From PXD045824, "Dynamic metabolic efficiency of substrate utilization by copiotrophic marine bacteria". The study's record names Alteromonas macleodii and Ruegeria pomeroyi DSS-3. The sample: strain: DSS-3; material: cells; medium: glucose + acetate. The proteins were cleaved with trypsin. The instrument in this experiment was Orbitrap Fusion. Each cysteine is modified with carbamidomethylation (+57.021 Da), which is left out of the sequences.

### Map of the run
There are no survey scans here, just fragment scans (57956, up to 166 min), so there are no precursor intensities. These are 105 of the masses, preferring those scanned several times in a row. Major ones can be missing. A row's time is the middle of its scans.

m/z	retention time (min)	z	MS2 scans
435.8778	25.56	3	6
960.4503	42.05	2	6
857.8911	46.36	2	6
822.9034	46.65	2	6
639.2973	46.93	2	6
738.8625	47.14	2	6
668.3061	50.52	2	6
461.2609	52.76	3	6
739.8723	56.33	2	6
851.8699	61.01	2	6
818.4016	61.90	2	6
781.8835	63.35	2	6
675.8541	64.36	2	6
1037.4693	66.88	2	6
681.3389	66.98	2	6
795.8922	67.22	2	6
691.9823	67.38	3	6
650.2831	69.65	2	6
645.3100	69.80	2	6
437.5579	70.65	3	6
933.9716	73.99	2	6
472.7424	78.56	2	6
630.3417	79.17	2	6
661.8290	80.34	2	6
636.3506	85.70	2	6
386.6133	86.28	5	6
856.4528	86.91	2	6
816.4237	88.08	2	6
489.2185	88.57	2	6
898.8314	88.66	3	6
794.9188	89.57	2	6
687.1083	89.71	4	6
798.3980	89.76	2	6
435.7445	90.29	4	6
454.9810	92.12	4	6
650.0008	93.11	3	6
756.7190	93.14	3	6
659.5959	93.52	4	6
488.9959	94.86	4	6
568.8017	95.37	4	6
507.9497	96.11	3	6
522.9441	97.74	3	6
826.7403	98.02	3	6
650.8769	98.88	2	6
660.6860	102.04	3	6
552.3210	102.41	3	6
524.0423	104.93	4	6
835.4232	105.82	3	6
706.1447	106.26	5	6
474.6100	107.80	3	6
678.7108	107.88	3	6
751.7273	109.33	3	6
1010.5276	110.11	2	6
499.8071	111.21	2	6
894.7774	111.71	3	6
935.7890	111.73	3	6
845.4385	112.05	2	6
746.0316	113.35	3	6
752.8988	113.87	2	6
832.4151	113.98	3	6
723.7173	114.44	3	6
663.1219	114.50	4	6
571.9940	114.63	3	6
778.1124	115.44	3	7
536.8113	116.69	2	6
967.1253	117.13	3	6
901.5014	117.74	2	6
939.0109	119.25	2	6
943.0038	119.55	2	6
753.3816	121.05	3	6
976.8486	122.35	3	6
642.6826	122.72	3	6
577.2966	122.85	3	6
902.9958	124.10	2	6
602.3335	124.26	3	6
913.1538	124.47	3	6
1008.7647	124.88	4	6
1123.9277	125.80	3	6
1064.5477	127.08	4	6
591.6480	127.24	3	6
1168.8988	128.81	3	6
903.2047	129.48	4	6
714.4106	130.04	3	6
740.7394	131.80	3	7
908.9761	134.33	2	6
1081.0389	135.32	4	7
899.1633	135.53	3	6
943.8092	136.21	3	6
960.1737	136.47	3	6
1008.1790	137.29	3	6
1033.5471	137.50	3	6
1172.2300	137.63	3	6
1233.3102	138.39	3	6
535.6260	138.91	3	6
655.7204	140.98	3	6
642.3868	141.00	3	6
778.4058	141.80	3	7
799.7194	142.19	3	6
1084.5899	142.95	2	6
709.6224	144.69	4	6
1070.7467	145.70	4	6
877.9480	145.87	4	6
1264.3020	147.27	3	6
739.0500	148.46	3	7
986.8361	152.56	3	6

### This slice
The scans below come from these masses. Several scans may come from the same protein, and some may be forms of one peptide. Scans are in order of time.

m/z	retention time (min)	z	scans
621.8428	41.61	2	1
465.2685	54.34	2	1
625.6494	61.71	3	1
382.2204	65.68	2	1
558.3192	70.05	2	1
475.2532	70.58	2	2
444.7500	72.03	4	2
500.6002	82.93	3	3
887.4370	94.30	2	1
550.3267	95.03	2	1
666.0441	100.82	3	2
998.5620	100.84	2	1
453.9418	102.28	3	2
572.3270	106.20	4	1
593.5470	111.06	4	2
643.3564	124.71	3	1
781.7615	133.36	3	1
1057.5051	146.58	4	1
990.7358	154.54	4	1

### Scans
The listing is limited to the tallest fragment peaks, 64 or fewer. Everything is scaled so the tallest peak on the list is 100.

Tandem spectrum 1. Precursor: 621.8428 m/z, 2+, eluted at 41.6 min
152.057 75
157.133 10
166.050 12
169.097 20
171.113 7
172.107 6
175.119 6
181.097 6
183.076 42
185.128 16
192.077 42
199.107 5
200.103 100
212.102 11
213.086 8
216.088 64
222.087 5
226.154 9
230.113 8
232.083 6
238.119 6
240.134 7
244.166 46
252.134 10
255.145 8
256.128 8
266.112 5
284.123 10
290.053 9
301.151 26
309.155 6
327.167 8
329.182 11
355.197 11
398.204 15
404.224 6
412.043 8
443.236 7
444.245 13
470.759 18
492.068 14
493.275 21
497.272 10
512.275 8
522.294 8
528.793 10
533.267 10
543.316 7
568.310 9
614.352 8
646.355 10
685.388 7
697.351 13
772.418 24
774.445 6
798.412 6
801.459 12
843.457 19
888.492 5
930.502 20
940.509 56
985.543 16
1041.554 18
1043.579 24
Top candidate: AQIEAARDQLK - highly likely, 90%
Peaks accounted for:
152.057 75 n/a
157.133 10 n/a
166.050 12 n/a
169.097 20 n/a
171.113 7 n/a
172.107 6 a2
175.119 6 n/a
181.097 6 n/a
183.076 42 b2-NH3
185.128 16 n/a
192.077 42 n/a
199.107 5 n/a
200.103 100 b2
212.102 11 n/a
213.086 8 n/a
216.088 64 n/a
222.087 5 n/a
226.154 9 n/a
230.113 8 n/a
232.083 6 n/a
238.119 6 n/a
240.134 7 n/a
244.166 46 n/a
252.134 10 n/a
255.145 8 n/a
256.128 8 n/a
266.112 5 n/a
284.123 10 n/a
290.053 9 n/a
301.151 26 n/a
309.155 6 n/a
327.167 8 n/a
329.182 11 n/a
355.197 11 n/a
398.204 15 n/a
404.224 6 n/a
412.043 8 n/a
443.236 7 n/a
444.245 13 n/a
470.759 18 n/a
492.068 14 n/a
493.275 21 n/a
497.272 10 n/a
512.275 8 n/a
522.294 8 y9^2+
528.793 10 n/a
533.267 10 n/a
543.316 7 n/a
568.310 9 n/a
614.352 8 n/a
646.355 10 n/a
685.388 7 n/a
697.351 13 n/a
772.418 24 n/a
774.445 6 n/a
798.412 6 n/a
801.459 12 y7
843.457 19 n/a
888.492 5 n/a
930.502 20 y8
940.509 56 n/a
985.543 16 n/a
1041.554 18 n/a
1043.579 24 y9
Apparently also in the isolation window: AQTPASAAVAEPK [z=2] - y2 244.166, b3 301.151, b4 398.204, y4 444.245, y5 543.316, y6 614.352, y7 685.388, y8 772.418, y9 843.457, y10 940.509, y11 1041.554

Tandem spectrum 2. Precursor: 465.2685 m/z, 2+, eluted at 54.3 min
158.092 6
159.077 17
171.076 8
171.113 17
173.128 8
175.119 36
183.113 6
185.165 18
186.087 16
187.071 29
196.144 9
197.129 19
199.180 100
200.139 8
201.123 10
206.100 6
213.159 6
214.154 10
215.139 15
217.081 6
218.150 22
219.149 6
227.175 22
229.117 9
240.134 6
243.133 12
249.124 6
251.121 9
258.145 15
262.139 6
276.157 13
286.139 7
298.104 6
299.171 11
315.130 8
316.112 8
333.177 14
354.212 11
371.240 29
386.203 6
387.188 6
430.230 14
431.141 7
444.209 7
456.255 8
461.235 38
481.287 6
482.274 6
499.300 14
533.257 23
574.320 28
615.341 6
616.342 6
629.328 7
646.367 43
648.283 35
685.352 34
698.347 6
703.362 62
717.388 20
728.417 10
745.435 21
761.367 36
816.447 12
Top candidate: LIEIGQEK - almost certain, 99%
Peaks accounted for:
158.092 6 n/a
159.077 17 n/a
171.076 8 n/a
171.113 17 n/a
173.128 8 n/a
175.119 36 n/a
183.113 6 n/a
185.165 18 n/a
186.087 16 n/a
187.071 29 n/a
196.144 9 n/a
197.129 19 n/a
199.180 100 a2
200.139 8 n/a
201.123 10 n/a
206.100 6 n/a
213.159 6 n/a
214.154 10 n/a
215.139 15 n/a
217.081 6 n/a
218.150 22 n/a
219.149 6 n/a
227.175 22 b2
229.117 9 n/a
240.134 6 n/a
243.133 12 n/a
249.124 6 n/a
251.121 9 n/a
258.145 15 y2-H2O
262.139 6 n/a
276.157 13 y2
286.139 7 n/a
298.104 6 n/a
299.171 11 int(IGQ)
315.130 8 int(GQE)
316.112 8 n/a
333.177 14 n/a
354.212 11 n/a
371.240 29 n/a
386.203 6 y3-H2O
387.188 6 y3-NH3
430.230 14 n/a
431.141 7 n/a
444.209 7 y4-NH3
456.255 8 n/a
461.235 38 y4
481.287 6 n/a
482.274 6 n/a
499.300 14 n/a
533.257 23 n/a
574.320 28 y5
615.341 6 n/a
616.342 6 n/a
629.328 7 n/a
646.367 43 n/a
648.283 35 n/a
685.352 34 y6-H2O
698.347 6 n/a
703.362 62 y6
717.388 20 n/a
728.417 10 n/a
745.435 21 n/a
761.367 36 n/a
816.447 12 y7
Apparently also in the isolation window: GEVFQPVR [z=2] - y1 175.119, b2 187.071, b3 286.139, y3 371.240, y4 499.300, y5 646.367, y6 745.435

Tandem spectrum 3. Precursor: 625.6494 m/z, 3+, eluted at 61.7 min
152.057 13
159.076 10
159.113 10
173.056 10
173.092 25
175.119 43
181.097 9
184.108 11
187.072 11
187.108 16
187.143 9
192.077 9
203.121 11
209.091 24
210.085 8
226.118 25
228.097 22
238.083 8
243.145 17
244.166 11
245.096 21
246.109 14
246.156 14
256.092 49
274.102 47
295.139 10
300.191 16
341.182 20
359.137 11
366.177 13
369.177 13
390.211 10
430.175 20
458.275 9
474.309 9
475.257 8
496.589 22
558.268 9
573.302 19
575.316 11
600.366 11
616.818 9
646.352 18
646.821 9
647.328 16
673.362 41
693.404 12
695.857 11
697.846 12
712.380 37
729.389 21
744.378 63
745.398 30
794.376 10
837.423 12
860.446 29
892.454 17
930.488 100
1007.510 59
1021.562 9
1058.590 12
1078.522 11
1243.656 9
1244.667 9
Top candidate: no reliable match

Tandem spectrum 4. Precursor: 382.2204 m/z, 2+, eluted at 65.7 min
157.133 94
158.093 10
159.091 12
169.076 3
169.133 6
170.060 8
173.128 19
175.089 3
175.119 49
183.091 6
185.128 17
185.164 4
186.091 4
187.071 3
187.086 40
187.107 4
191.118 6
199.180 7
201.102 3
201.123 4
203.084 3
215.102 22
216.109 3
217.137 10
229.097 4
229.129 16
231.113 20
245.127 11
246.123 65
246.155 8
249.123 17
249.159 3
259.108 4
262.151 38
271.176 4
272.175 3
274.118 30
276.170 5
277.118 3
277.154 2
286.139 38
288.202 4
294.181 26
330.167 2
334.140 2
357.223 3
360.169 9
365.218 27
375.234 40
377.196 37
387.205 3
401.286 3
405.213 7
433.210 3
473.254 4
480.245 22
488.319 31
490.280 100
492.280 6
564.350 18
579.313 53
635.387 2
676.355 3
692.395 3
Top candidate: AIVDAFK - almost certain, 99%
Peaks accounted for:
157.133 94 a2
158.093 10 n/a
159.091 12 n/a
169.076 3 n/a
169.133 6 n/a
170.060 8 n/a
173.128 19 n/a
175.089 3 n/a
175.119 49 n/a
183.091 6 n/a
185.128 17 b2
185.164 4 n/a
186.091 4 n/a
187.071 3 n/a
187.086 40 n/a
187.107 4 n/a
191.118 6 n/a
199.180 7 n/a
201.102 3 n/a
201.123 4 n/a
203.084 3 n/a
215.102 22 n/a
216.109 3 n/a
217.137 10 n/a
229.097 4 n/a
229.129 16 n/a
231.113 20 n/a
245.127 11 n/a
246.123 65 n/a
246.155 8 n/a
249.123 17 n/a
249.159 3 n/a
259.108 4 n/a
262.151 38 n/a
271.176 4 n/a
272.175 3 n/a
274.118 30 n/a
276.170 5 y2-H2O
277.118 3 n/a
277.154 2 y2-NH3
286.139 38 int(VDA)
288.202 4 n/a
294.181 26 y2
330.167 2 n/a
334.140 2 int(DAF)
357.223 3 n/a
360.169 9 n/a
365.218 27 y3
375.234 40 n/a
377.196 37 n/a
387.205 3 n/a
401.286 3 n/a
405.213 7 n/a
433.210 3 int(VDAF)
473.254 4 n/a
480.245 22 y4
488.319 31 n/a
490.280 100 n/a
492.280 6 n/a
564.350 18 n/a
579.313 53 y5
635.387 2 n/a
676.355 3 n/a
692.395 3 y6

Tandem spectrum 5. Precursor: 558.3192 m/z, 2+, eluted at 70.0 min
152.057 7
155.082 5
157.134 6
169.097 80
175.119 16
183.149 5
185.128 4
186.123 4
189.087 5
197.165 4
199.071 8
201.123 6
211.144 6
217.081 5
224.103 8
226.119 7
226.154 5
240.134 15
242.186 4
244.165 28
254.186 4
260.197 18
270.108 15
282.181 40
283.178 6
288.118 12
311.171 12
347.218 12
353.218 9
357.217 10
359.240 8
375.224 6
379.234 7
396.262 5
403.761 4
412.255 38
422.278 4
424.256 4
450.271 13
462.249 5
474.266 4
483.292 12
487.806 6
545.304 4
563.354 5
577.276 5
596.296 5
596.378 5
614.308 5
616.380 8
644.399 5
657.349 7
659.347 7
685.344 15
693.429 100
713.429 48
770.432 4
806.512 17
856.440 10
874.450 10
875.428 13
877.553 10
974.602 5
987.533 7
Top candidate: KLDDLGVDLK - highly likely, 90%
Peaks accounted for:
152.057 7 n/a
155.082 5 n/a
157.134 6 n/a
169.097 80 n/a
175.119 16 n/a
183.149 5 n/a
185.128 4 n/a
186.123 4 n/a
189.087 5 n/a
197.165 4 n/a
199.071 8 n/a
201.123 6 n/a
211.144 6 n/a
217.081 5 n/a
224.103 8 n/a
226.119 7 n/a
226.154 5 n/a
240.134 15 n/a
242.186 4 b2
244.165 28 n/a
254.186 4 n/a
260.197 18 y2
270.108 15 n/a
282.181 40 n/a
283.178 6 n/a
288.118 12 n/a
311.171 12 n/a
347.218 12 n/a
353.218 9 n/a
357.217 10 b3
359.240 8 n/a
375.224 6 y3
379.234 7 n/a
396.262 5 n/a
403.761 4 n/a
412.255 38 n/a
422.278 4 n/a
424.256 4 n/a
450.271 13 n/a
462.249 5 n/a
474.266 4 n/a
483.292 12 n/a
487.806 6 n/a
545.304 4 n/a
563.354 5 n/a
577.276 5 n/a
596.296 5 n/a
596.378 5 n/a
614.308 5 n/a
616.380 8 n/a
644.399 5 y6
657.349 7 n/a
659.347 7 n/a
685.344 15 n/a
693.429 100 n/a
713.429 48 n/a
770.432 4 n/a
806.512 17 n/a
856.440 10 b8
874.450 10 y8
875.428 13 n/a
877.553 10 n/a
974.602 5 n/a
987.533 7 y9
Apparently also in the isolation window: AAPALPLAPAPK [z=2] - b3 240.134, y2 244.165, b4 311.171, y4 412.255, b5 424.256, y5 483.292, y6 596.378, y7 693.429, y8 806.512, y9 877.553, y10 974.602

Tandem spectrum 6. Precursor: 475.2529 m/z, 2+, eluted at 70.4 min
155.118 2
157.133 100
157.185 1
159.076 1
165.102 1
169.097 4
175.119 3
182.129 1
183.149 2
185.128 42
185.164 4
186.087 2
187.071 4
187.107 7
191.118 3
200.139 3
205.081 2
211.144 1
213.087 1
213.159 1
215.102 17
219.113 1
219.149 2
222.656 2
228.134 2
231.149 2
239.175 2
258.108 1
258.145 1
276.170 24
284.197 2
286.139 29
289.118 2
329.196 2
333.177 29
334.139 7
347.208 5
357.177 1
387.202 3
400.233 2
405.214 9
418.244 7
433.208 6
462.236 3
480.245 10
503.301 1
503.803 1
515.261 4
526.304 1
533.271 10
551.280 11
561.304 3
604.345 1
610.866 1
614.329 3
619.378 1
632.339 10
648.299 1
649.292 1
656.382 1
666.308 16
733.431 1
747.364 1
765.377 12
Against scan 4, the neutral mass is about 186.07 Da heavier. The peaks in common include scan 4's b2. Shifted by that mass: scan 4's y2 to 480.245 (y4 here), y3 to 551.280 (y5 here), y4 to 666.308 (y6 here), y5 to 765.377 (y7 here).
Top candidate: AIVDAFKAD - almost certain, 99%
Peaks accounted for:
155.118 2 n/a
157.133 100 a2
157.185 1 n/a
159.076 1 n/a
165.102 1 n/a
169.097 4 n/a
175.119 3 n/a
182.129 1 n/a
183.149 2 n/a
185.128 42 b2
185.164 4 int(IV-CO)
186.087 2 n/a
187.071 4 y2-H2O
187.107 7 int(VD-CO)
191.118 3 int(AF-CO)
200.139 3 int(KA)
205.081 2 y2
211.144 1 n/a
213.087 1 n/a
213.159 1 int(IV)
215.102 17 int(VD)
219.113 1 int(AF)
219.149 2 n/a
222.656 2 n/a
228.134 2 n/a
231.149 2 n/a
239.175 2 n/a
258.108 1 n/a
258.145 1 n/a
276.170 24 int(FK)
284.197 2 b3
286.139 29 int(VDA)
289.118 2 n/a
329.196 2 n/a
333.177 29 y3
334.139 7 int(DAF)
347.208 5 int(AFK)
357.177 1 n/a
387.202 3 n/a
400.233 2 n/a
405.214 9 n/a
418.244 7 int(AFKA)
433.208 6 int(VDAF)
462.236 3 y4-H2O
480.245 10 y4
503.301 1 n/a
503.803 1 n/a
515.261 4 n/a
526.304 1 n/a
533.271 10 y5-H2O
551.280 11 y5
561.304 3 n/a
604.345 1 n/a
610.866 1 n/a
614.329 3 n/a
619.378 1 n/a
632.339 10 n/a
648.299 1 y6-H2O
649.292 1 n/a
656.382 1 n/a
666.308 16 y6
733.431 1 n/a
747.364 1 y7-H2O
765.377 12 y7

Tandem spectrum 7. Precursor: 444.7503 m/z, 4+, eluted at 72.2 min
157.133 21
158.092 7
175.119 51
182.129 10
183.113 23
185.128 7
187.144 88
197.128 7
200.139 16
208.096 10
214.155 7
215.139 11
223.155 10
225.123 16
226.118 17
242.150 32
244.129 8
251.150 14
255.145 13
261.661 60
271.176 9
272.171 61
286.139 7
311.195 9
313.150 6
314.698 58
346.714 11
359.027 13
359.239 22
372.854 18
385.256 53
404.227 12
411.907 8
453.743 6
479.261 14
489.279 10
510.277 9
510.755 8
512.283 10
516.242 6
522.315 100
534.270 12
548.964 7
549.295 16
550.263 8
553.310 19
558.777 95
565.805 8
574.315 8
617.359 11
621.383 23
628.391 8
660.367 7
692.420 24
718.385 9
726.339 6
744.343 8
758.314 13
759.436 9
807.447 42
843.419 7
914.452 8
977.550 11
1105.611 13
Top candidate: IQVSDKGAGIDAVHLPR - almost certain, 99%
Peaks accounted for:
157.133 21 n/a
158.092 7 y1-NH3
175.119 51 y1
182.129 10 n/a
183.113 23 n/a
185.128 7 n/a
187.144 88 n/a
197.128 7 n/a
200.139 16 n/a
208.096 10 n/a
214.155 7 a2
215.139 11 n/a
223.155 10 int(HL-CO)
225.123 16 b2-NH3
226.118 17 n/a
242.150 32 b2
244.129 8 int(DK)
251.150 14 int(HL)
255.145 13 y2-NH3
261.661 60 y4^2+
271.176 9 n/a
272.171 61 y2
286.139 7 int(GID)
311.195 9 y5^2+
313.150 6 n/a
314.698 58 n/a
346.714 11 y6^2+
359.027 13 n/a
359.239 22 n/a
372.854 18 n/a
385.256 53 y3
404.227 12 y7^2+
411.907 8 y12^3+
453.743 6 n/a
479.261 14 y14^3+
489.279 10 y9^2+
510.277 9 n/a
510.755 8 n/a
512.283 10 y15^3+
516.242 6 n/a
522.315 100 y4
534.270 12 b11-NH3^2+
548.964 7 n/a
549.295 16 n/a
550.263 8 n/a
553.310 19 y11^2+
558.777 95 n/a
565.805 8 n/a
574.315 8 n/a
617.359 11 y12^2+
621.383 23 y5
628.391 8 n/a
660.367 7 n/a
692.420 24 y6
718.385 9 y14^2+
726.339 6 n/a
744.343 8 n/a
758.314 13 n/a
759.436 9 n/a
807.447 42 y7
843.419 7 n/a
914.452 8 n/a
977.550 11 y9
1105.611 13 y11

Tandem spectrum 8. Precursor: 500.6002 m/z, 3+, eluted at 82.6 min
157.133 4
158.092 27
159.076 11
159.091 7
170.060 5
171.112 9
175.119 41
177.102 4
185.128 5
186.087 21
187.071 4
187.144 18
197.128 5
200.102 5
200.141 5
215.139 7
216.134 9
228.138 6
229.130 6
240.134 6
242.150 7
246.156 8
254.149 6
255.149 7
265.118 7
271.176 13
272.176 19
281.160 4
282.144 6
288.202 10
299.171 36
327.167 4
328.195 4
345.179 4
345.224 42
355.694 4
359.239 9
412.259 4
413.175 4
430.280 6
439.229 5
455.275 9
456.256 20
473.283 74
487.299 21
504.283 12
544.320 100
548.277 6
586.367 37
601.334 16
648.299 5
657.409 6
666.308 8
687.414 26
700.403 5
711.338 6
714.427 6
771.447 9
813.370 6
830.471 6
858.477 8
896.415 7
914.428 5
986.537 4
Top candidate: SKEYTGFTLQGLR - almost certain, 99%
Peaks accounted for:
157.133 4 n/a
158.092 27 y1-NH3
159.076 11 int(TG)
159.091 7 n/a
170.060 5 n/a
171.112 9 int(GL)
175.119 41 y1
177.102 4 n/a
185.128 5 n/a
186.087 21 n/a
187.071 4 n/a
187.144 18 int(TL-CO)
197.128 5 int(TL-H2O)
200.102 5 n/a
200.141 5 n/a
215.139 7 int(TL)
216.134 9 b2
228.138 6 n/a
229.130 6 n/a
240.134 6 n/a
242.150 7 int(LQ)
246.156 8 n/a
254.149 6 n/a
255.149 7 n/a
265.118 7 int(YT)
271.176 13 y2-NH3
272.176 19 n/a
281.160 4 n/a
282.144 6 n/a
288.202 10 y2
299.171 36 n/a
327.167 4 b3-H2O
328.195 4 y3-NH3
345.179 4 b3
345.224 42 y3
355.694 4 n/a
359.239 9 n/a
412.259 4 n/a
413.175 4 n/a
430.280 6 n/a
439.229 5 n/a
455.275 9 y4-H2O
456.256 20 y4-NH3
473.283 74 y4
487.299 21 n/a
504.283 12 n/a
544.320 100 n/a
548.277 6 n/a
586.367 37 y5
601.334 16 n/a
648.299 5 b6-H2O
657.409 6 n/a
666.308 8 b6
687.414 26 y6
700.403 5 n/a
711.338 6 n/a
714.427 6 n/a
771.447 9 n/a
813.370 6 b7
830.471 6 n/a
858.477 8 n/a
896.415 7 b8-H2O
914.428 5 b8
986.537 4 n/a
Apparently also in the isolation window: NALITGASGGIGGAIAR [z=3] - b2 186.087, y2 246.156, b3 299.171, y3 359.239, y4 430.280, y5 487.299, y6 544.320, y8 714.427, y9 771.447, y10 858.477, y12 986.537

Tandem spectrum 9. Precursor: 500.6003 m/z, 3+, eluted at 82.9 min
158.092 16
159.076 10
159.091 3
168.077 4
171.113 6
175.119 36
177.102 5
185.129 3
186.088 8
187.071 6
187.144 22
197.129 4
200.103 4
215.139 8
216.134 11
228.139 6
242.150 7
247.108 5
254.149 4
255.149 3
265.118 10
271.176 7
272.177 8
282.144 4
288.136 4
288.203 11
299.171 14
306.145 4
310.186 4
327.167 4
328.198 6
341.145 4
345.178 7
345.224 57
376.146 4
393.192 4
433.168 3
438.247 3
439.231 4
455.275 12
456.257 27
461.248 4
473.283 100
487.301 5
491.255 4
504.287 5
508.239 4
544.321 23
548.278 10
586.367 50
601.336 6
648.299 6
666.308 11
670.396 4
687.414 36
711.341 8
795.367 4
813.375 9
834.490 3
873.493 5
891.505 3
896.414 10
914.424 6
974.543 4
Same precursor as scan 8 and at about the same time. The peaks in common include scan 8's b7, b8, y1, y2, y3, y4, y5 and y6.
Top candidate: SKEYTGFTLQGLR - almost certain, 99%
Peaks accounted for:
158.092 16 y1-NH3
159.076 10 int(TG)
159.091 3 n/a
168.077 4 n/a
171.113 6 int(GL)
175.119 36 y1
177.102 5 n/a
185.129 3 n/a
186.088 8 int(QG)
187.071 6 n/a
187.144 22 int(TL-CO)
197.129 4 int(TL-H2O)
200.103 4 n/a
215.139 8 int(TL)
216.134 11 b2
228.139 6 n/a
242.150 7 int(LQ)
247.108 5 int(YT-H2O)
254.149 4 n/a
255.149 3 n/a
265.118 10 int(YT)
271.176 7 y2-NH3
272.177 8 n/a
282.144 4 n/a
288.136 4 int(TGF-H2O)
288.203 11 y2
299.171 14 int(LQG)
306.145 4 int(TGF)
310.186 4 n/a
327.167 4 b3-H2O
328.198 6 y3-NH3
341.145 4 n/a
345.178 7 b3
345.224 57 y3
376.146 4 n/a
393.192 4 n/a
433.168 3 n/a
438.247 3 n/a
439.231 4 n/a
455.275 12 y4-H2O
456.257 27 y4-NH3
461.248 4 n/a
473.283 100 y4
487.301 5 n/a
491.255 4 n/a
504.287 5 n/a
508.239 4 b4
544.321 23 n/a
548.278 10 n/a
586.367 50 y5
601.336 6 n/a
648.299 6 b6-H2O
666.308 11 b6
670.396 4 n/a
687.414 36 y6
711.341 8 n/a
795.367 4 b7-H2O
813.375 9 b7
834.490 3 y7
873.493 5 y8-H2O
891.505 3 y8
896.414 10 b8-H2O
914.424 6 b8
974.543 4 y9-H2O

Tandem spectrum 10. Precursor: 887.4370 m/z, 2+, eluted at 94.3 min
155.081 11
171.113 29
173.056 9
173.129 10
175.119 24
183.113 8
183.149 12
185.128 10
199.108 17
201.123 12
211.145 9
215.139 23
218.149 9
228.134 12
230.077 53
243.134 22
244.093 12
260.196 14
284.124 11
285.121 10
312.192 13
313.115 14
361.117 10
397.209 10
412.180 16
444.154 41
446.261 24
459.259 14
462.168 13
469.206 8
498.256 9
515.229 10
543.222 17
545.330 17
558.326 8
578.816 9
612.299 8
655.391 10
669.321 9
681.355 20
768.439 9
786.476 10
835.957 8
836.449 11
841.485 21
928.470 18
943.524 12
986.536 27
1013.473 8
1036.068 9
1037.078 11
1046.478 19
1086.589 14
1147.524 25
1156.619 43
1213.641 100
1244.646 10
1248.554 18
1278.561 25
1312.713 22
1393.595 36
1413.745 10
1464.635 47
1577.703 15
Top candidate: DGGMTVGPASDQLVGELK - almost certain, 99%
Peaks accounted for:
155.081 11 n/a
171.113 29 n/a
173.056 9 b2
173.129 10 n/a
175.119 24 n/a
183.113 8 n/a
183.149 12 n/a
185.128 10 n/a
199.108 17 n/a
201.123 12 n/a
211.145 9 n/a
215.139 23 n/a
218.149 9 n/a
228.134 12 n/a
230.077 53 b3
243.134 22 n/a
244.093 12 n/a
260.196 14 y2
284.124 11 n/a
285.121 10 n/a
312.192 13 n/a
313.115 14 n/a
361.117 10 b4
397.209 10 n/a
412.180 16 n/a
444.154 41 b5-H2O
446.261 24 y4
459.259 14 n/a
462.168 13 b5
469.206 8 n/a
498.256 9 n/a
515.229 10 n/a
543.222 17 b6-H2O
545.330 17 y5
558.326 8 n/a
578.816 9 y11^2+
612.299 8 int(PASDQL)
655.391 10 n/a
669.321 9 n/a
681.355 20 n/a
768.439 9 n/a
786.476 10 y7
835.957 8 n/a
836.449 11 n/a
841.485 21 n/a
928.470 18 n/a
943.524 12 n/a
986.536 27 n/a
1013.473 8 n/a
1036.068 9 n/a
1037.078 11 n/a
1046.478 19 n/a
1086.589 14 n/a
1147.524 25 n/a
1156.619 43 y11
1213.641 100 y12
1244.646 10 n/a
1248.554 18 n/a
1278.561 25 n/a
1312.713 22 y13
1393.595 36 n/a
1413.745 10 y14
1464.635 47 n/a
1577.703 15 n/a
Apparently also in the isolation window: TPIADMTSYDYTLER [z=2] - y1 175.119, b2 199.108, b3 312.192, b5 498.256, y5 681.355, y8 1046.478, y9 1147.524, y10 1278.561, y11 1393.595, y12 1464.635

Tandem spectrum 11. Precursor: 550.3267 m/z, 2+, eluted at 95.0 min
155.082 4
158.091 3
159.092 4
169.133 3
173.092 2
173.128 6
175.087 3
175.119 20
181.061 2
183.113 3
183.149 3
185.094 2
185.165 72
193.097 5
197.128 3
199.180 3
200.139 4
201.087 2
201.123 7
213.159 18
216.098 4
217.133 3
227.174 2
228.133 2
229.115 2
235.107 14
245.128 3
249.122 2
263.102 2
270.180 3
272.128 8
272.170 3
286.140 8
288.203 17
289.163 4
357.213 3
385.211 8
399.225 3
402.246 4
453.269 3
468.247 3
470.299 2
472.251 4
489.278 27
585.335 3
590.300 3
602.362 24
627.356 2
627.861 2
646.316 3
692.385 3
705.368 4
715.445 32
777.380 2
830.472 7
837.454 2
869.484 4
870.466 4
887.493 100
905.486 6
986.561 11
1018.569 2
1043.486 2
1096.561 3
Top candidate: LVGDLLSLNR - almost certain, 99%
Peaks accounted for:
155.082 4 n/a
158.091 3 y1-NH3
159.092 4 n/a
169.133 3 n/a
173.092 2 n/a
173.128 6 int(LS-CO)
175.087 3 n/a
175.119 20 y1
181.061 2 n/a
183.113 3 int(LS-H2O)
183.149 3 n/a
185.094 2 n/a
185.165 72 a2
193.097 5 n/a
197.128 3 n/a
199.180 3 int(LL-CO)
200.139 4 int(LN-CO)
201.087 2 n/a
201.123 7 int(LS)
213.159 18 b2
216.098 4 n/a
217.133 3 n/a
227.174 2 int(LL)
228.133 2 int(LN)
229.115 2 n/a
235.107 14 n/a
245.128 3 n/a
249.122 2 n/a
263.102 2 n/a
270.180 3 b3
272.128 8 n/a
272.170 3 n/a
286.140 8 int(GDL)
288.203 17 n/a
289.163 4 y2
357.213 3 a4
385.211 8 b4
399.225 3 int(GDLL)
402.246 4 y3
453.269 3 n/a
468.247 3 n/a
470.299 2 n/a
472.251 4 y4-NH3
489.278 27 y4
585.335 3 y5-NH3
590.300 3 n/a
602.362 24 y5
627.356 2 n/a
627.861 2 n/a
646.316 3 n/a
692.385 3 n/a
705.368 4 n/a
715.445 32 y6
777.380 2 n/a
830.472 7 y7
837.454 2 n/a
869.484 4 y8-H2O
870.466 4 y8-NH3
887.493 100 y8
905.486 6 n/a
986.561 11 y9
1018.569 2 n/a
1043.486 2 n/a
1096.561 3 n/a

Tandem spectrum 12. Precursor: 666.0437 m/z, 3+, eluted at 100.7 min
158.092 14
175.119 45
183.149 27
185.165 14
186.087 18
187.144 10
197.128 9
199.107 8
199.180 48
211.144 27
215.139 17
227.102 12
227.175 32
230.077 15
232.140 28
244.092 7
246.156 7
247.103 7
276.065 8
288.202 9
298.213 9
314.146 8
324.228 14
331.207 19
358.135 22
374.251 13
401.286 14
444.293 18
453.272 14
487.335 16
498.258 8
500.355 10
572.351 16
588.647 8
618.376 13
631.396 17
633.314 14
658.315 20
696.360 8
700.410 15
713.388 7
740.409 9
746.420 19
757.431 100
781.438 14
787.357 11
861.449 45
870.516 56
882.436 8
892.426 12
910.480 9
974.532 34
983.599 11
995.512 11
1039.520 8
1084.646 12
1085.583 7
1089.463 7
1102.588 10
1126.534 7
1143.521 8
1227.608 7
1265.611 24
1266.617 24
Top candidate: IIAANTEAQTLLGQQIVGR - almost certain, 99%
Peaks accounted for:
158.092 14 y1-NH3
175.119 45 y1
183.149 27 n/a
185.165 14 n/a
186.087 18 int(AN)
187.144 10 int(TL-CO)
197.128 9 int(TL-H2O)
199.107 8 n/a
199.180 48 a2
211.144 27 n/a
215.139 17 int(TL)
227.102 12 n/a
227.175 32 b2
230.077 15 n/a
232.140 28 y2
244.092 7 n/a
246.156 7 n/a
247.103 7 n/a
276.065 8 n/a
288.202 9 n/a
298.213 9 b3
314.146 8 int(GQQ)
324.228 14 n/a
331.207 19 y3
358.135 22 n/a
374.251 13 n/a
401.286 14 n/a
444.293 18 y4
453.272 14 n/a
487.335 16 n/a
498.258 8 n/a
500.355 10 n/a
572.351 16 y5
588.647 8 n/a
618.376 13 n/a
631.396 17 n/a
633.314 14 n/a
658.315 20 n/a
696.360 8 b7-NH3
700.410 15 y6
713.388 7 b7
740.409 9 y7-NH3
746.420 19 n/a
757.431 100 y7
781.438 14 n/a
787.357 11 n/a
861.449 45 n/a
870.516 56 y8
882.436 8 n/a
892.426 12 n/a
910.480 9 n/a
974.532 34 n/a
983.599 11 y9
995.512 11 b10-H2O
1039.520 8 n/a
1084.646 12 y10
1085.583 7 n/a
1089.463 7 n/a
1102.588 10 n/a
1126.534 7 n/a
1143.521 8 n/a
1227.608 7 n/a
1265.611 24 n/a
1266.617 24 n/a

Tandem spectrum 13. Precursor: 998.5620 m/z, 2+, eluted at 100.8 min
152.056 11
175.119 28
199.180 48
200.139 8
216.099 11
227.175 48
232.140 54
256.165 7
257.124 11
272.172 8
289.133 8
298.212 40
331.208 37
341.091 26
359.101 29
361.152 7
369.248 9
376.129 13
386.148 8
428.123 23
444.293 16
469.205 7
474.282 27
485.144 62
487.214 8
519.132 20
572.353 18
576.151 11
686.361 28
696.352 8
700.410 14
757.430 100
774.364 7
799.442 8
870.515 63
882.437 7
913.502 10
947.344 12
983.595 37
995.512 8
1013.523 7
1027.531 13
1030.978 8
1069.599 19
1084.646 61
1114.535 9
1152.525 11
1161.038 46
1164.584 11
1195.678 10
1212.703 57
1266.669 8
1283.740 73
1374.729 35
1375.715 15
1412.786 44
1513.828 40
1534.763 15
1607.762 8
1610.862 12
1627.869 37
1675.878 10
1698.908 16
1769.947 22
The same neutral mass as scan 12, in a different charge state and at about the same time. Shared peaks include that scan's y3, y4, y5, y6, y7, y8, y9 and y10.
Top candidate: IIAANTEAQTLLGQQIVGR - almost certain, 99%
Peaks accounted for:
152.056 11 n/a
175.119 28 y1
199.180 48 a2
200.139 8 n/a
216.099 11 int(NT)
227.175 48 b2
232.140 54 y2
256.165 7 int(IAA)
257.124 11 int(QQ)
272.172 8 n/a
289.133 8 n/a
298.212 40 b3
331.208 37 y3
341.091 26 n/a
359.101 29 n/a
361.152 7 n/a
369.248 9 b4
376.129 13 n/a
386.148 8 n/a
428.123 23 n/a
444.293 16 y4
469.205 7 n/a
474.282 27 n/a
485.144 62 n/a
487.214 8 n/a
519.132 20 n/a
572.353 18 y5
576.151 11 n/a
686.361 28 n/a
696.352 8 b7-NH3
700.410 14 y6
757.430 100 y7
774.364 7 n/a
799.442 8 n/a
870.515 63 y8
882.437 7 n/a
913.502 10 n/a
947.344 12 n/a
983.595 37 y9
995.512 8 b10-H2O
1013.523 7 b10
1027.531 13 n/a
1030.978 8 n/a
1069.599 19 n/a
1084.646 61 y10
1114.535 9 n/a
1152.525 11 n/a
1161.038 46 n/a
1164.584 11 n/a
1195.678 10 y11-NH3
1212.703 57 y11
1266.669 8 n/a
1283.740 73 y12
1374.729 35 n/a
1375.715 15 n/a
1412.786 44 y13
1513.828 40 y14
1534.763 15 n/a
1607.762 8 n/a
1610.862 12 n/a
1627.869 37 y15
1675.878 10 n/a
1698.908 16 y16
1769.947 22 y17

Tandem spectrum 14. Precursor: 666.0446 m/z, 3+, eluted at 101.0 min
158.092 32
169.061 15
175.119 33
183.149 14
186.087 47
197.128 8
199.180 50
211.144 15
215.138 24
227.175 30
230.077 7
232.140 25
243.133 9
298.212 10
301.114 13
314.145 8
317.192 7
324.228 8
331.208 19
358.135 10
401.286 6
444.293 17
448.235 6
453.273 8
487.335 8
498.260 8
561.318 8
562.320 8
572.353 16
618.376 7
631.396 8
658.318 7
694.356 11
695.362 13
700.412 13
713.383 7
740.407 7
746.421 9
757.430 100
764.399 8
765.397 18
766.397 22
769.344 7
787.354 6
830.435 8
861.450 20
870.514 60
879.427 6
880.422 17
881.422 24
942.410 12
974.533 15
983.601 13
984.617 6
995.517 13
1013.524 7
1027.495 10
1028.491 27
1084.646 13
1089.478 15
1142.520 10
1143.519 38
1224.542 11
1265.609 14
Same neutral mass as scan 13, in a different charge state and at about the same time. Recurring here: that scan's y3, y4, y5, y6, y7, y8, y9 and y10.
Top candidate: IIAANTEAQTLLGQQIVGR - almost certain, 99%
Peaks accounted for:
158.092 32 y1-NH3
169.061 15 n/a
175.119 33 y1
183.149 14 n/a
186.087 47 int(AN)
197.128 8 int(TL-H2O)
199.180 50 a2
211.144 15 n/a
215.138 24 int(TL)
227.175 30 b2
230.077 7 n/a
232.140 25 y2
243.133 9 n/a
298.212 10 b3
301.114 13 n/a
314.145 8 int(GQQ)
317.192 7 n/a
324.228 8 n/a
331.208 19 y3
358.135 10 n/a
401.286 6 n/a
444.293 17 y4
448.235 6 n/a
453.273 8 n/a
487.335 8 n/a
498.260 8 n/a
561.318 8 n/a
562.320 8 n/a
572.353 16 y5
618.376 7 n/a
631.396 8 n/a
658.318 7 n/a
694.356 11 n/a
695.362 13 n/a
700.412 13 y6
713.383 7 b7
740.407 7 y7-NH3
746.421 9 n/a
757.430 100 y7
764.399 8 n/a
765.397 18 n/a
766.397 22 n/a
769.344 7 n/a
787.354 6 n/a
830.435 8 n/a
861.450 20 n/a
870.514 60 y8
879.427 6 n/a
880.422 17 n/a
881.422 24 n/a
942.410 12 n/a
974.533 15 n/a
983.601 13 y9
984.617 6 n/a
995.517 13 b10-H2O
1013.524 7 b10
1027.495 10 n/a
1028.491 27 n/a
1084.646 13 y10
1089.478 15 n/a
1142.520 10 n/a
1143.519 38 n/a
1224.542 11 n/a
1265.609 14 n/a

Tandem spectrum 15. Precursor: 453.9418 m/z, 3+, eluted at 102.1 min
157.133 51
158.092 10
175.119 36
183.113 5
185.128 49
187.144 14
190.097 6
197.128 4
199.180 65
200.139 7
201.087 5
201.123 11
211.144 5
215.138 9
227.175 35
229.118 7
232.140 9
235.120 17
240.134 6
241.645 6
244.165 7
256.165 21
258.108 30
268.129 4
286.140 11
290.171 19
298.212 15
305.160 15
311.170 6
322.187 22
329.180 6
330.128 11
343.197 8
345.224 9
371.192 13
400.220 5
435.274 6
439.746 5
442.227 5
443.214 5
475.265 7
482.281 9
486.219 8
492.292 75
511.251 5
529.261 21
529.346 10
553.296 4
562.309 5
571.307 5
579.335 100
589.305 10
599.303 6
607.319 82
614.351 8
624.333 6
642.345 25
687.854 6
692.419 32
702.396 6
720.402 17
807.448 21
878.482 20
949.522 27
Top candidate: ILALAADIPHLGR - almost certain, 99%
Peaks accounted for:
157.133 51 n/a
158.092 10 y1-NH3
175.119 36 y1
183.113 5 n/a
185.128 49 n/a
187.144 14 n/a
190.097 6 n/a
197.128 4 n/a
199.180 65 a2
200.139 7 n/a
201.087 5 n/a
201.123 11 n/a
211.144 5 n/a
215.138 9 n/a
227.175 35 b2
229.118 7 n/a
232.140 9 y2
235.120 17 n/a
240.134 6 n/a
241.645 6 y4^2+
244.165 7 n/a
256.165 21 int(ALA)
258.108 30 int(AAD)
268.129 4 n/a
286.140 11 n/a
290.171 19 y5^2+
298.212 15 b3
305.160 15 n/a
311.170 6 n/a
322.187 22 n/a
329.180 6 n/a
330.128 11 n/a
343.197 8 n/a
345.224 9 y3
371.192 13 int(LAAD)
400.220 5 n/a
435.274 6 n/a
439.746 5 y8^2+
442.227 5 n/a
443.214 5 n/a
475.265 7 y9^2+
482.281 9 y4
486.219 8 n/a
492.292 75 n/a
511.251 5 n/a
529.261 21 n/a
529.346 10 n/a
553.296 4 n/a
562.309 5 y5-NH3
571.307 5 n/a
579.335 100 y5
589.305 10 n/a
599.303 6 n/a
607.319 82 n/a
614.351 8 n/a
624.333 6 n/a
642.345 25 n/a
687.854 6 n/a
692.419 32 y6
702.396 6 n/a
720.402 17 n/a
807.448 21 y7
878.482 20 y8
949.522 27 y9
Apparently also in the isolation window: AKEAEILDGLFR [z=3] - b2 200.139, y2 322.187, b3 329.180, b4 400.220, y3 435.274, y4 492.292, b5 529.261, y5 607.319, b6 642.345, y6 720.402

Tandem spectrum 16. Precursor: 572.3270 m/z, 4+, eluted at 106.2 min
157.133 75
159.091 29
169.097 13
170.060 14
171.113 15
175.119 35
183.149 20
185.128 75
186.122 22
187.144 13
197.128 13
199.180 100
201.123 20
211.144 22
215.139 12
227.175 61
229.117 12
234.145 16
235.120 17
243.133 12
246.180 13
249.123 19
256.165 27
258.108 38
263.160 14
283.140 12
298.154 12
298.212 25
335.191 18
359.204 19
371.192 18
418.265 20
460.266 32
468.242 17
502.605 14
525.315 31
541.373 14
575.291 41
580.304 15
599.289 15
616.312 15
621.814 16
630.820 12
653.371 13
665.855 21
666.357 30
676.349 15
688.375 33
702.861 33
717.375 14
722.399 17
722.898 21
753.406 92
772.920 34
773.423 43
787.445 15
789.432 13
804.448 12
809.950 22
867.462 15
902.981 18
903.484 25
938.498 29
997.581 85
Compared with scan 15, this peptide measures about 926.48 Da heavier. Shared peaks include that scan's b2 and b3. Shifted by that mass, divided by the ion's charge: that scan's y5^2+ to 753.406 (y14^2+ here), y8^2+ to 902.981 (y17^2+ here), y9^2+ to 938.498 (y18^2+ here).
Top candidate: ILALAADIPHLGRLDSPDATVK - highly likely, 90%
Peaks accounted for:
157.133 75 n/a
159.091 29 n/a
169.097 13 n/a
170.060 14 n/a
171.113 15 n/a
175.119 35 n/a
183.149 20 n/a
185.128 75 n/a
186.122 22 n/a
187.144 13 n/a
197.128 13 n/a
199.180 100 a2
201.123 20 y4-NH3^2+
211.144 22 n/a
215.139 12 n/a
227.175 61 b2
229.117 12 n/a
234.145 16 n/a
235.120 17 n/a
243.133 12 n/a
246.180 13 y2
249.123 19 n/a
256.165 27 int(ALA)
258.108 38 int(AAD)
263.160 14 n/a
283.140 12 n/a
298.154 12 n/a
298.212 25 b3
335.191 18 n/a
359.204 19 n/a
371.192 18 int(LAAD)
418.265 20 y4
460.266 32 n/a
468.242 17 n/a
502.605 14 y14^3+
525.315 31 n/a
541.373 14 n/a
575.291 41 n/a
580.304 15 n/a
599.289 15 n/a
616.312 15 n/a
621.814 16 n/a
630.820 12 n/a
653.371 13 n/a
665.855 21 n/a
666.357 30 n/a
676.349 15 n/a
688.375 33 n/a
702.861 33 n/a
717.375 14 y7
722.399 17 n/a
722.898 21 n/a
753.406 92 y14^2+
772.920 34 n/a
773.423 43 n/a
787.445 15 n/a
789.432 13 n/a
804.448 12 n/a
809.950 22 y15^2+
867.462 15 y16^2+
902.981 18 y17^2+
903.484 25 y17^2+ M+1
938.498 29 y18^2+
997.581 85 b10-H2O

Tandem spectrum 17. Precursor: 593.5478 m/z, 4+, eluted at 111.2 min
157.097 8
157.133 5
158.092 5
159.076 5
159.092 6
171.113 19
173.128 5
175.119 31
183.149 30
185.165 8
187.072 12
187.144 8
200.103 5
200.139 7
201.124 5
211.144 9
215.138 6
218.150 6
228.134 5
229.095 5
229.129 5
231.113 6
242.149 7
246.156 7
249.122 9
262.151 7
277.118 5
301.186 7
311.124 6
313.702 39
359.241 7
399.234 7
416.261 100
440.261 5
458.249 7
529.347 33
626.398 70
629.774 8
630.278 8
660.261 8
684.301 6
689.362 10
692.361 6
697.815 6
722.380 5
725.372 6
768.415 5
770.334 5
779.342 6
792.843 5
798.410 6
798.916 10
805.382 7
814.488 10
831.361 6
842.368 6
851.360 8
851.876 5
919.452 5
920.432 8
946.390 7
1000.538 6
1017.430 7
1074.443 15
Top candidate: none found

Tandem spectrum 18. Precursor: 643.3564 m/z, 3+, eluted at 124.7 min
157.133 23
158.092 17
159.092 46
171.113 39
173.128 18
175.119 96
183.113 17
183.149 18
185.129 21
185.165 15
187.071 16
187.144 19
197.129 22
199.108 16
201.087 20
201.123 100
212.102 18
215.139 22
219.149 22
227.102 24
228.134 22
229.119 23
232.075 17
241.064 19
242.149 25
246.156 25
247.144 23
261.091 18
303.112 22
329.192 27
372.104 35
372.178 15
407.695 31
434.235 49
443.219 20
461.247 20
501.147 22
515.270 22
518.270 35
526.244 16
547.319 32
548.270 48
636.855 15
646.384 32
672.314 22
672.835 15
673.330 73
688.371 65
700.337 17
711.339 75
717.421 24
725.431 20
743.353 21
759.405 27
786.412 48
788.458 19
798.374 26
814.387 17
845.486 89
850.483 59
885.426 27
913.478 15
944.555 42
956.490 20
Top candidate: ACALGQAAAAVVGAAVIGTTR - highly likely, 90%
Peaks accounted for:
157.133 23 n/a
158.092 17 y1-NH3
159.092 46 n/a
171.113 39 n/a
173.128 18 n/a
175.119 96 y1
183.113 17 n/a
183.149 18 n/a
185.129 21 n/a
185.165 15 n/a
187.071 16 n/a
187.144 19 n/a
197.129 22 n/a
199.108 16 n/a
201.087 20 n/a
201.123 100 n/a
212.102 18 n/a
215.139 22 n/a
219.149 22 n/a
227.102 24 n/a
228.134 22 int(VGA)
229.119 23 n/a
232.075 17 b2
241.064 19 n/a
242.149 25 int(ALG)
246.156 25 n/a
247.144 23 n/a
261.091 18 n/a
303.112 22 b3
329.192 27 n/a
372.104 35 n/a
372.178 15 n/a
407.695 31 n/a
434.235 49 y4
443.219 20 n/a
461.247 20 n/a
501.147 22 n/a
515.270 22 n/a
518.270 35 n/a
526.244 16 n/a
547.319 32 y5
548.270 48 n/a
636.855 15 n/a
646.384 32 y6
672.314 22 b7
672.835 15 n/a
673.330 73 n/a
688.371 65 n/a
700.337 17 n/a
711.339 75 n/a
717.421 24 y7
725.431 20 n/a
743.353 21 b8
759.405 27 n/a
786.412 48 n/a
788.458 19 y8
798.374 26 n/a
814.387 17 b9
845.486 89 y9
850.483 59 n/a
885.426 27 b10
913.478 15 n/a
944.555 42 y10
956.490 20 n/a

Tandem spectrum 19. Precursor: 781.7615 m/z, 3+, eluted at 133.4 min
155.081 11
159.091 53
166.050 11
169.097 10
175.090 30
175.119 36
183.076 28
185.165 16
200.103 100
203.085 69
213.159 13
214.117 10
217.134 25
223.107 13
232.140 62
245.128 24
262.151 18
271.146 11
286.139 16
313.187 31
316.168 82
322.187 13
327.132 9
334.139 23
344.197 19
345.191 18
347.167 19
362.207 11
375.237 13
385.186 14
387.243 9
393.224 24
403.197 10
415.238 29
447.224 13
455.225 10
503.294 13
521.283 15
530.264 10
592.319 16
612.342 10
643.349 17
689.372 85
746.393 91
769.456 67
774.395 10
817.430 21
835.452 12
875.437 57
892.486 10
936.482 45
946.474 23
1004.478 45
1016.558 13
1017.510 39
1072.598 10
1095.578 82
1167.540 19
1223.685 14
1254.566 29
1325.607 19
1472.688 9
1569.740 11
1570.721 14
Top candidate: MMLVLVALLVWGAAWWLNTR - about even, 45%
Peaks accounted for:
155.081 11 n/a
159.091 53 imm W
166.050 11 n/a
169.097 10 n/a
175.090 30 n/a
175.119 36 y1
183.076 28 n/a
185.165 16 n/a
200.103 100 n/a
203.085 69 n/a
213.159 13 n/a
214.117 10 n/a
217.134 25 n/a
223.107 13 n/a
232.140 62 n/a
245.128 24 n/a
262.151 18 n/a
271.146 11 n/a
286.139 16 n/a
313.187 31 n/a
316.168 82 n/a
322.187 13 n/a
327.132 9 n/a
334.139 23 n/a
344.197 19 n/a
345.191 18 y5^2+
347.167 19 n/a
362.207 11 n/a
375.237 13 n/a
385.186 14 n/a
387.243 9 n/a
393.224 24 n/a
403.197 10 n/a
415.238 29 n/a
447.224 13 n/a
455.225 10 n/a
503.294 13 y4
521.283 15 n/a
530.264 10 n/a
592.319 16 n/a
612.342 10 n/a
643.349 17 n/a
689.372 85 y5
746.393 91 n/a
769.456 67 n/a
774.395 10 n/a
817.430 21 n/a
835.452 12 n/a
875.437 57 y6
892.486 10 n/a
936.482 45 n/a
946.474 23 y7
1004.478 45 n/a
1016.558 13 n/a
1017.510 39 y8
1072.598 10 n/a
1095.578 82 n/a
1167.540 19 n/a
1223.685 14 n/a
1254.566 29 n/a
1325.607 19 n/a
1472.688 9 n/a
1569.740 11 n/a
1570.721 14 n/a

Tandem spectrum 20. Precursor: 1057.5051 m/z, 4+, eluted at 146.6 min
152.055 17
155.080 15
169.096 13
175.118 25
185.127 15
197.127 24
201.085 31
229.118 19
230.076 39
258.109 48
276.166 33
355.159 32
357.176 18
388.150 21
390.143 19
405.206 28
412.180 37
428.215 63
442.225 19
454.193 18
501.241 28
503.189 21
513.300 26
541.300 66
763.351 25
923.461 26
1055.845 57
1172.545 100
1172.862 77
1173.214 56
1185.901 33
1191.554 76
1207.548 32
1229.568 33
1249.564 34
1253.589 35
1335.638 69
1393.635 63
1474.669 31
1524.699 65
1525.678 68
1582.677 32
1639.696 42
Top candidate: GAEVALIGPAADLTYDYYHAGTDRQALADMIAEGVSDETR picked at isotope +1 - highly likely, 90%
Peaks accounted for:
152.055 17 n/a
155.080 15 int(GP)
169.096 13 int(PA)
175.118 25 y1
185.127 15 int(AL)
197.127 24 n/a
201.085 31 int(AE)
229.118 19 int(EV)
230.076 39 n/a
258.109 48 b3
276.166 33 y2
355.159 32 int(PAAD)
357.176 18 b4
388.150 21 n/a
390.143 19 n/a
405.206 28 y3
412.180 37 n/a
428.215 63 b5
442.225 19 n/a
454.193 18 n/a
501.241 28 int(TDRQ)
503.189 21 n/a
513.300 26 n/a
541.300 66 b6
763.351 25 y7
923.461 26 n/a
1055.845 57 n/a
1172.545 100 y32^3+
1172.862 77 n/a
1173.214 56 n/a
1185.901 33 n/a
1191.554 76 y33^3+
1207.548 32 y11
1229.568 33 n/a
1249.564 34 n/a
1253.589 35 y23^2+
1335.638 69 n/a
1393.635 63 y13
1474.669 31 n/a
1524.699 65 y27^2+
1525.678 68 n/a
1582.677 32 n/a
1639.696 42 n/a

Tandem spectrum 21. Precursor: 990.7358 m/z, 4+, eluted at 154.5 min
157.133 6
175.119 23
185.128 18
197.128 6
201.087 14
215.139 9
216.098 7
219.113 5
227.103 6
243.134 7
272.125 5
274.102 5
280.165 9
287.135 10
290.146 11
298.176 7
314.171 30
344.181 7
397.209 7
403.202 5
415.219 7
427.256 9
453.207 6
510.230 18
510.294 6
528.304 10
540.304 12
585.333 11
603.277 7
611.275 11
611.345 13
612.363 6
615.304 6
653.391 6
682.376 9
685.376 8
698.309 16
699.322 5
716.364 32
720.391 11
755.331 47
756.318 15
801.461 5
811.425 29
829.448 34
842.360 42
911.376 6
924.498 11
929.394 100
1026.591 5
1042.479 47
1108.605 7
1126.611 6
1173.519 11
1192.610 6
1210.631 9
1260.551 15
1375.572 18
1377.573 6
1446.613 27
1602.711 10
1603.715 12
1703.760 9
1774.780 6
Top candidate: LAELTGMLPVTIEAAEISQAFATGVADSMISSGSTGYDR - almost certain, 99%
Peaks accounted for:
157.133 6 a2
175.119 23 y1
185.128 18 b2
197.128 6 int(PV)
201.087 14 int(AE)
215.139 9 int(LT)
216.098 7 int(SQ)
219.113 5 int(AF)
227.103 6 n/a
243.134 7 int(EL)
272.125 5 int(EAA)
274.102 5 int(ADS)
280.165 9 int(PVT-H2O)
287.135 10 int(SQA)
290.146 11 y2
298.176 7 int(PVT)
314.171 30 b3
344.181 7 int(ELT)
397.209 7 n/a
403.202 5 int(LTGM)
415.219 7 int(AELT)
427.256 9 b4
453.207 6 y3
510.230 18 y4
510.294 6 b5-H2O
528.304 10 b5
540.304 12 int(PVTIE)
585.333 11 n/a
603.277 7 n/a
611.275 11 y5
611.345 13 n/a
612.363 6 n/a
615.304 6 n/a
653.391 6 n/a
682.376 9 n/a
685.376 8 n/a
698.309 16 y6
699.322 5 n/a
716.364 32 b7
720.391 11 n/a
755.331 47 y7
756.318 15 n/a
801.461 5 n/a
811.425 29 n/a
829.448 34 b8
842.360 42 y8
911.376 6 y9-H2O
924.498 11 n/a
929.394 100 y9
1026.591 5 n/a
1042.479 47 y10
1108.605 7 b11-H2O
1126.611 6 b11
1173.519 11 y11
1192.610 6 n/a
1210.631 9 n/a
1260.551 15 y12
1375.572 18 y13
1377.573 6 n/a
1446.613 27 y14
1602.711 10 y16
1603.715 12 y16 M+1
1703.760 9 y17
1774.780 6 y18

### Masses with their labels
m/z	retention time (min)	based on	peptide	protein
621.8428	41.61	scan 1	AQIEAARDQLK	NIF system FeS cluster assembly NifU N-terminal domain-containing protein (Q5LST3)
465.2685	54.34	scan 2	LIEIGQEK	HNH domain-containing protein (Q5LLA1)
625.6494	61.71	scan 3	unlabelled	-
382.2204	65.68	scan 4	AIVDAFK	Bacterial extracellular solute-binding protein, family 7 (Q5LM98)
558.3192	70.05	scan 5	KLDDLGVDLK	HNH domain-containing protein (Q5LLA1)
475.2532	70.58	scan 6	AIVDAFKAD	Bacterial extracellular solute-binding protein, family 7 (Q5LM98)
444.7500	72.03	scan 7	IQVSDKGAGIDAVHLPR	histidine kinase (Q5LS23)
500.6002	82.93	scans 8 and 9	SKEYTGFTLQGLR	Bacterial extracellular solute-binding protein, family 7 (Q5LM98)
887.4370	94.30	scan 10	DGGMTVGPASDQLVGELK	Bacterial extracellular solute-binding protein, family 7 (Q5LM98)
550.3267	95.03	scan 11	LVGDLLSLNR	histidine kinase (Q5LS23)
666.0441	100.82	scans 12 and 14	IIAANTEAQTLLGQQIVGR	histidine kinase (Q5LS23)
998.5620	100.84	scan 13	IIAANTEAQTLLGQQIVGR	histidine kinase (Q5LS23)
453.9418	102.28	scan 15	ILALAADIPHLGR	NIF system FeS cluster assembly NifU N-terminal domain-containing protein (Q5LST3)
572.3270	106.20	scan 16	ILALAADIPHLGRLDSPDATVK	NIF system FeS cluster assembly NifU N-terminal domain-containing protein (Q5LST3)
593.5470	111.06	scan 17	unlabelled	-
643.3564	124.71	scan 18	ACALGQAAAAVVGAAVIGTTR	NIF system FeS cluster assembly NifU N-terminal domain-containing protein (Q5LST3)
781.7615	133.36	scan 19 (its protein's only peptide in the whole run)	MMLVLVALLVWGAAWWLNTR (only a guess)	ABC transporter, permease protein (Q5LSI1), if the peptide is right (rests on one peptide)
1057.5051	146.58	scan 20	GAEVALIGPAADLTYDYYHAGTDRQALADMIAEGVSDETR picked at isotope +1	-
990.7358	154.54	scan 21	LAELTGMLPVTIEAAEISQAFATGVADSMISSGSTGYDR	Bacterial extracellular solute-binding protein, family 7 (Q5LM98)

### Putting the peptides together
- Scans 1, 15, 16 and 18: 4 peptides of NIF system FeS cluster assembly NifU N-terminal domain-containing protein (SPO1683, Q5LST3). These scans cover residues 15-36 and 66-97 of its 150 residues.
- Scans 2 and 5: 2 peptides of HNH domain-containing protein (SPOA0125, Q5LLA1). These scans cover residues 16-23 and 267-276 of its 297 residues.
- Scans 4, 6, 8, 9, 10 and 21: 5 peptides of Bacterial extracellular solute-binding protein, family 7 (SPO3665, Q5LM98). These scans cover residues 174-212, 266-296 and 316-324 of its 324 residues.
- Scans 7, 11, 12, 13 and 14: 3 peptides of histidine kinase (SPO1947, Q5LS23). These scans cover residues 26-44, 172-181 and 277-293 of its 348 residues.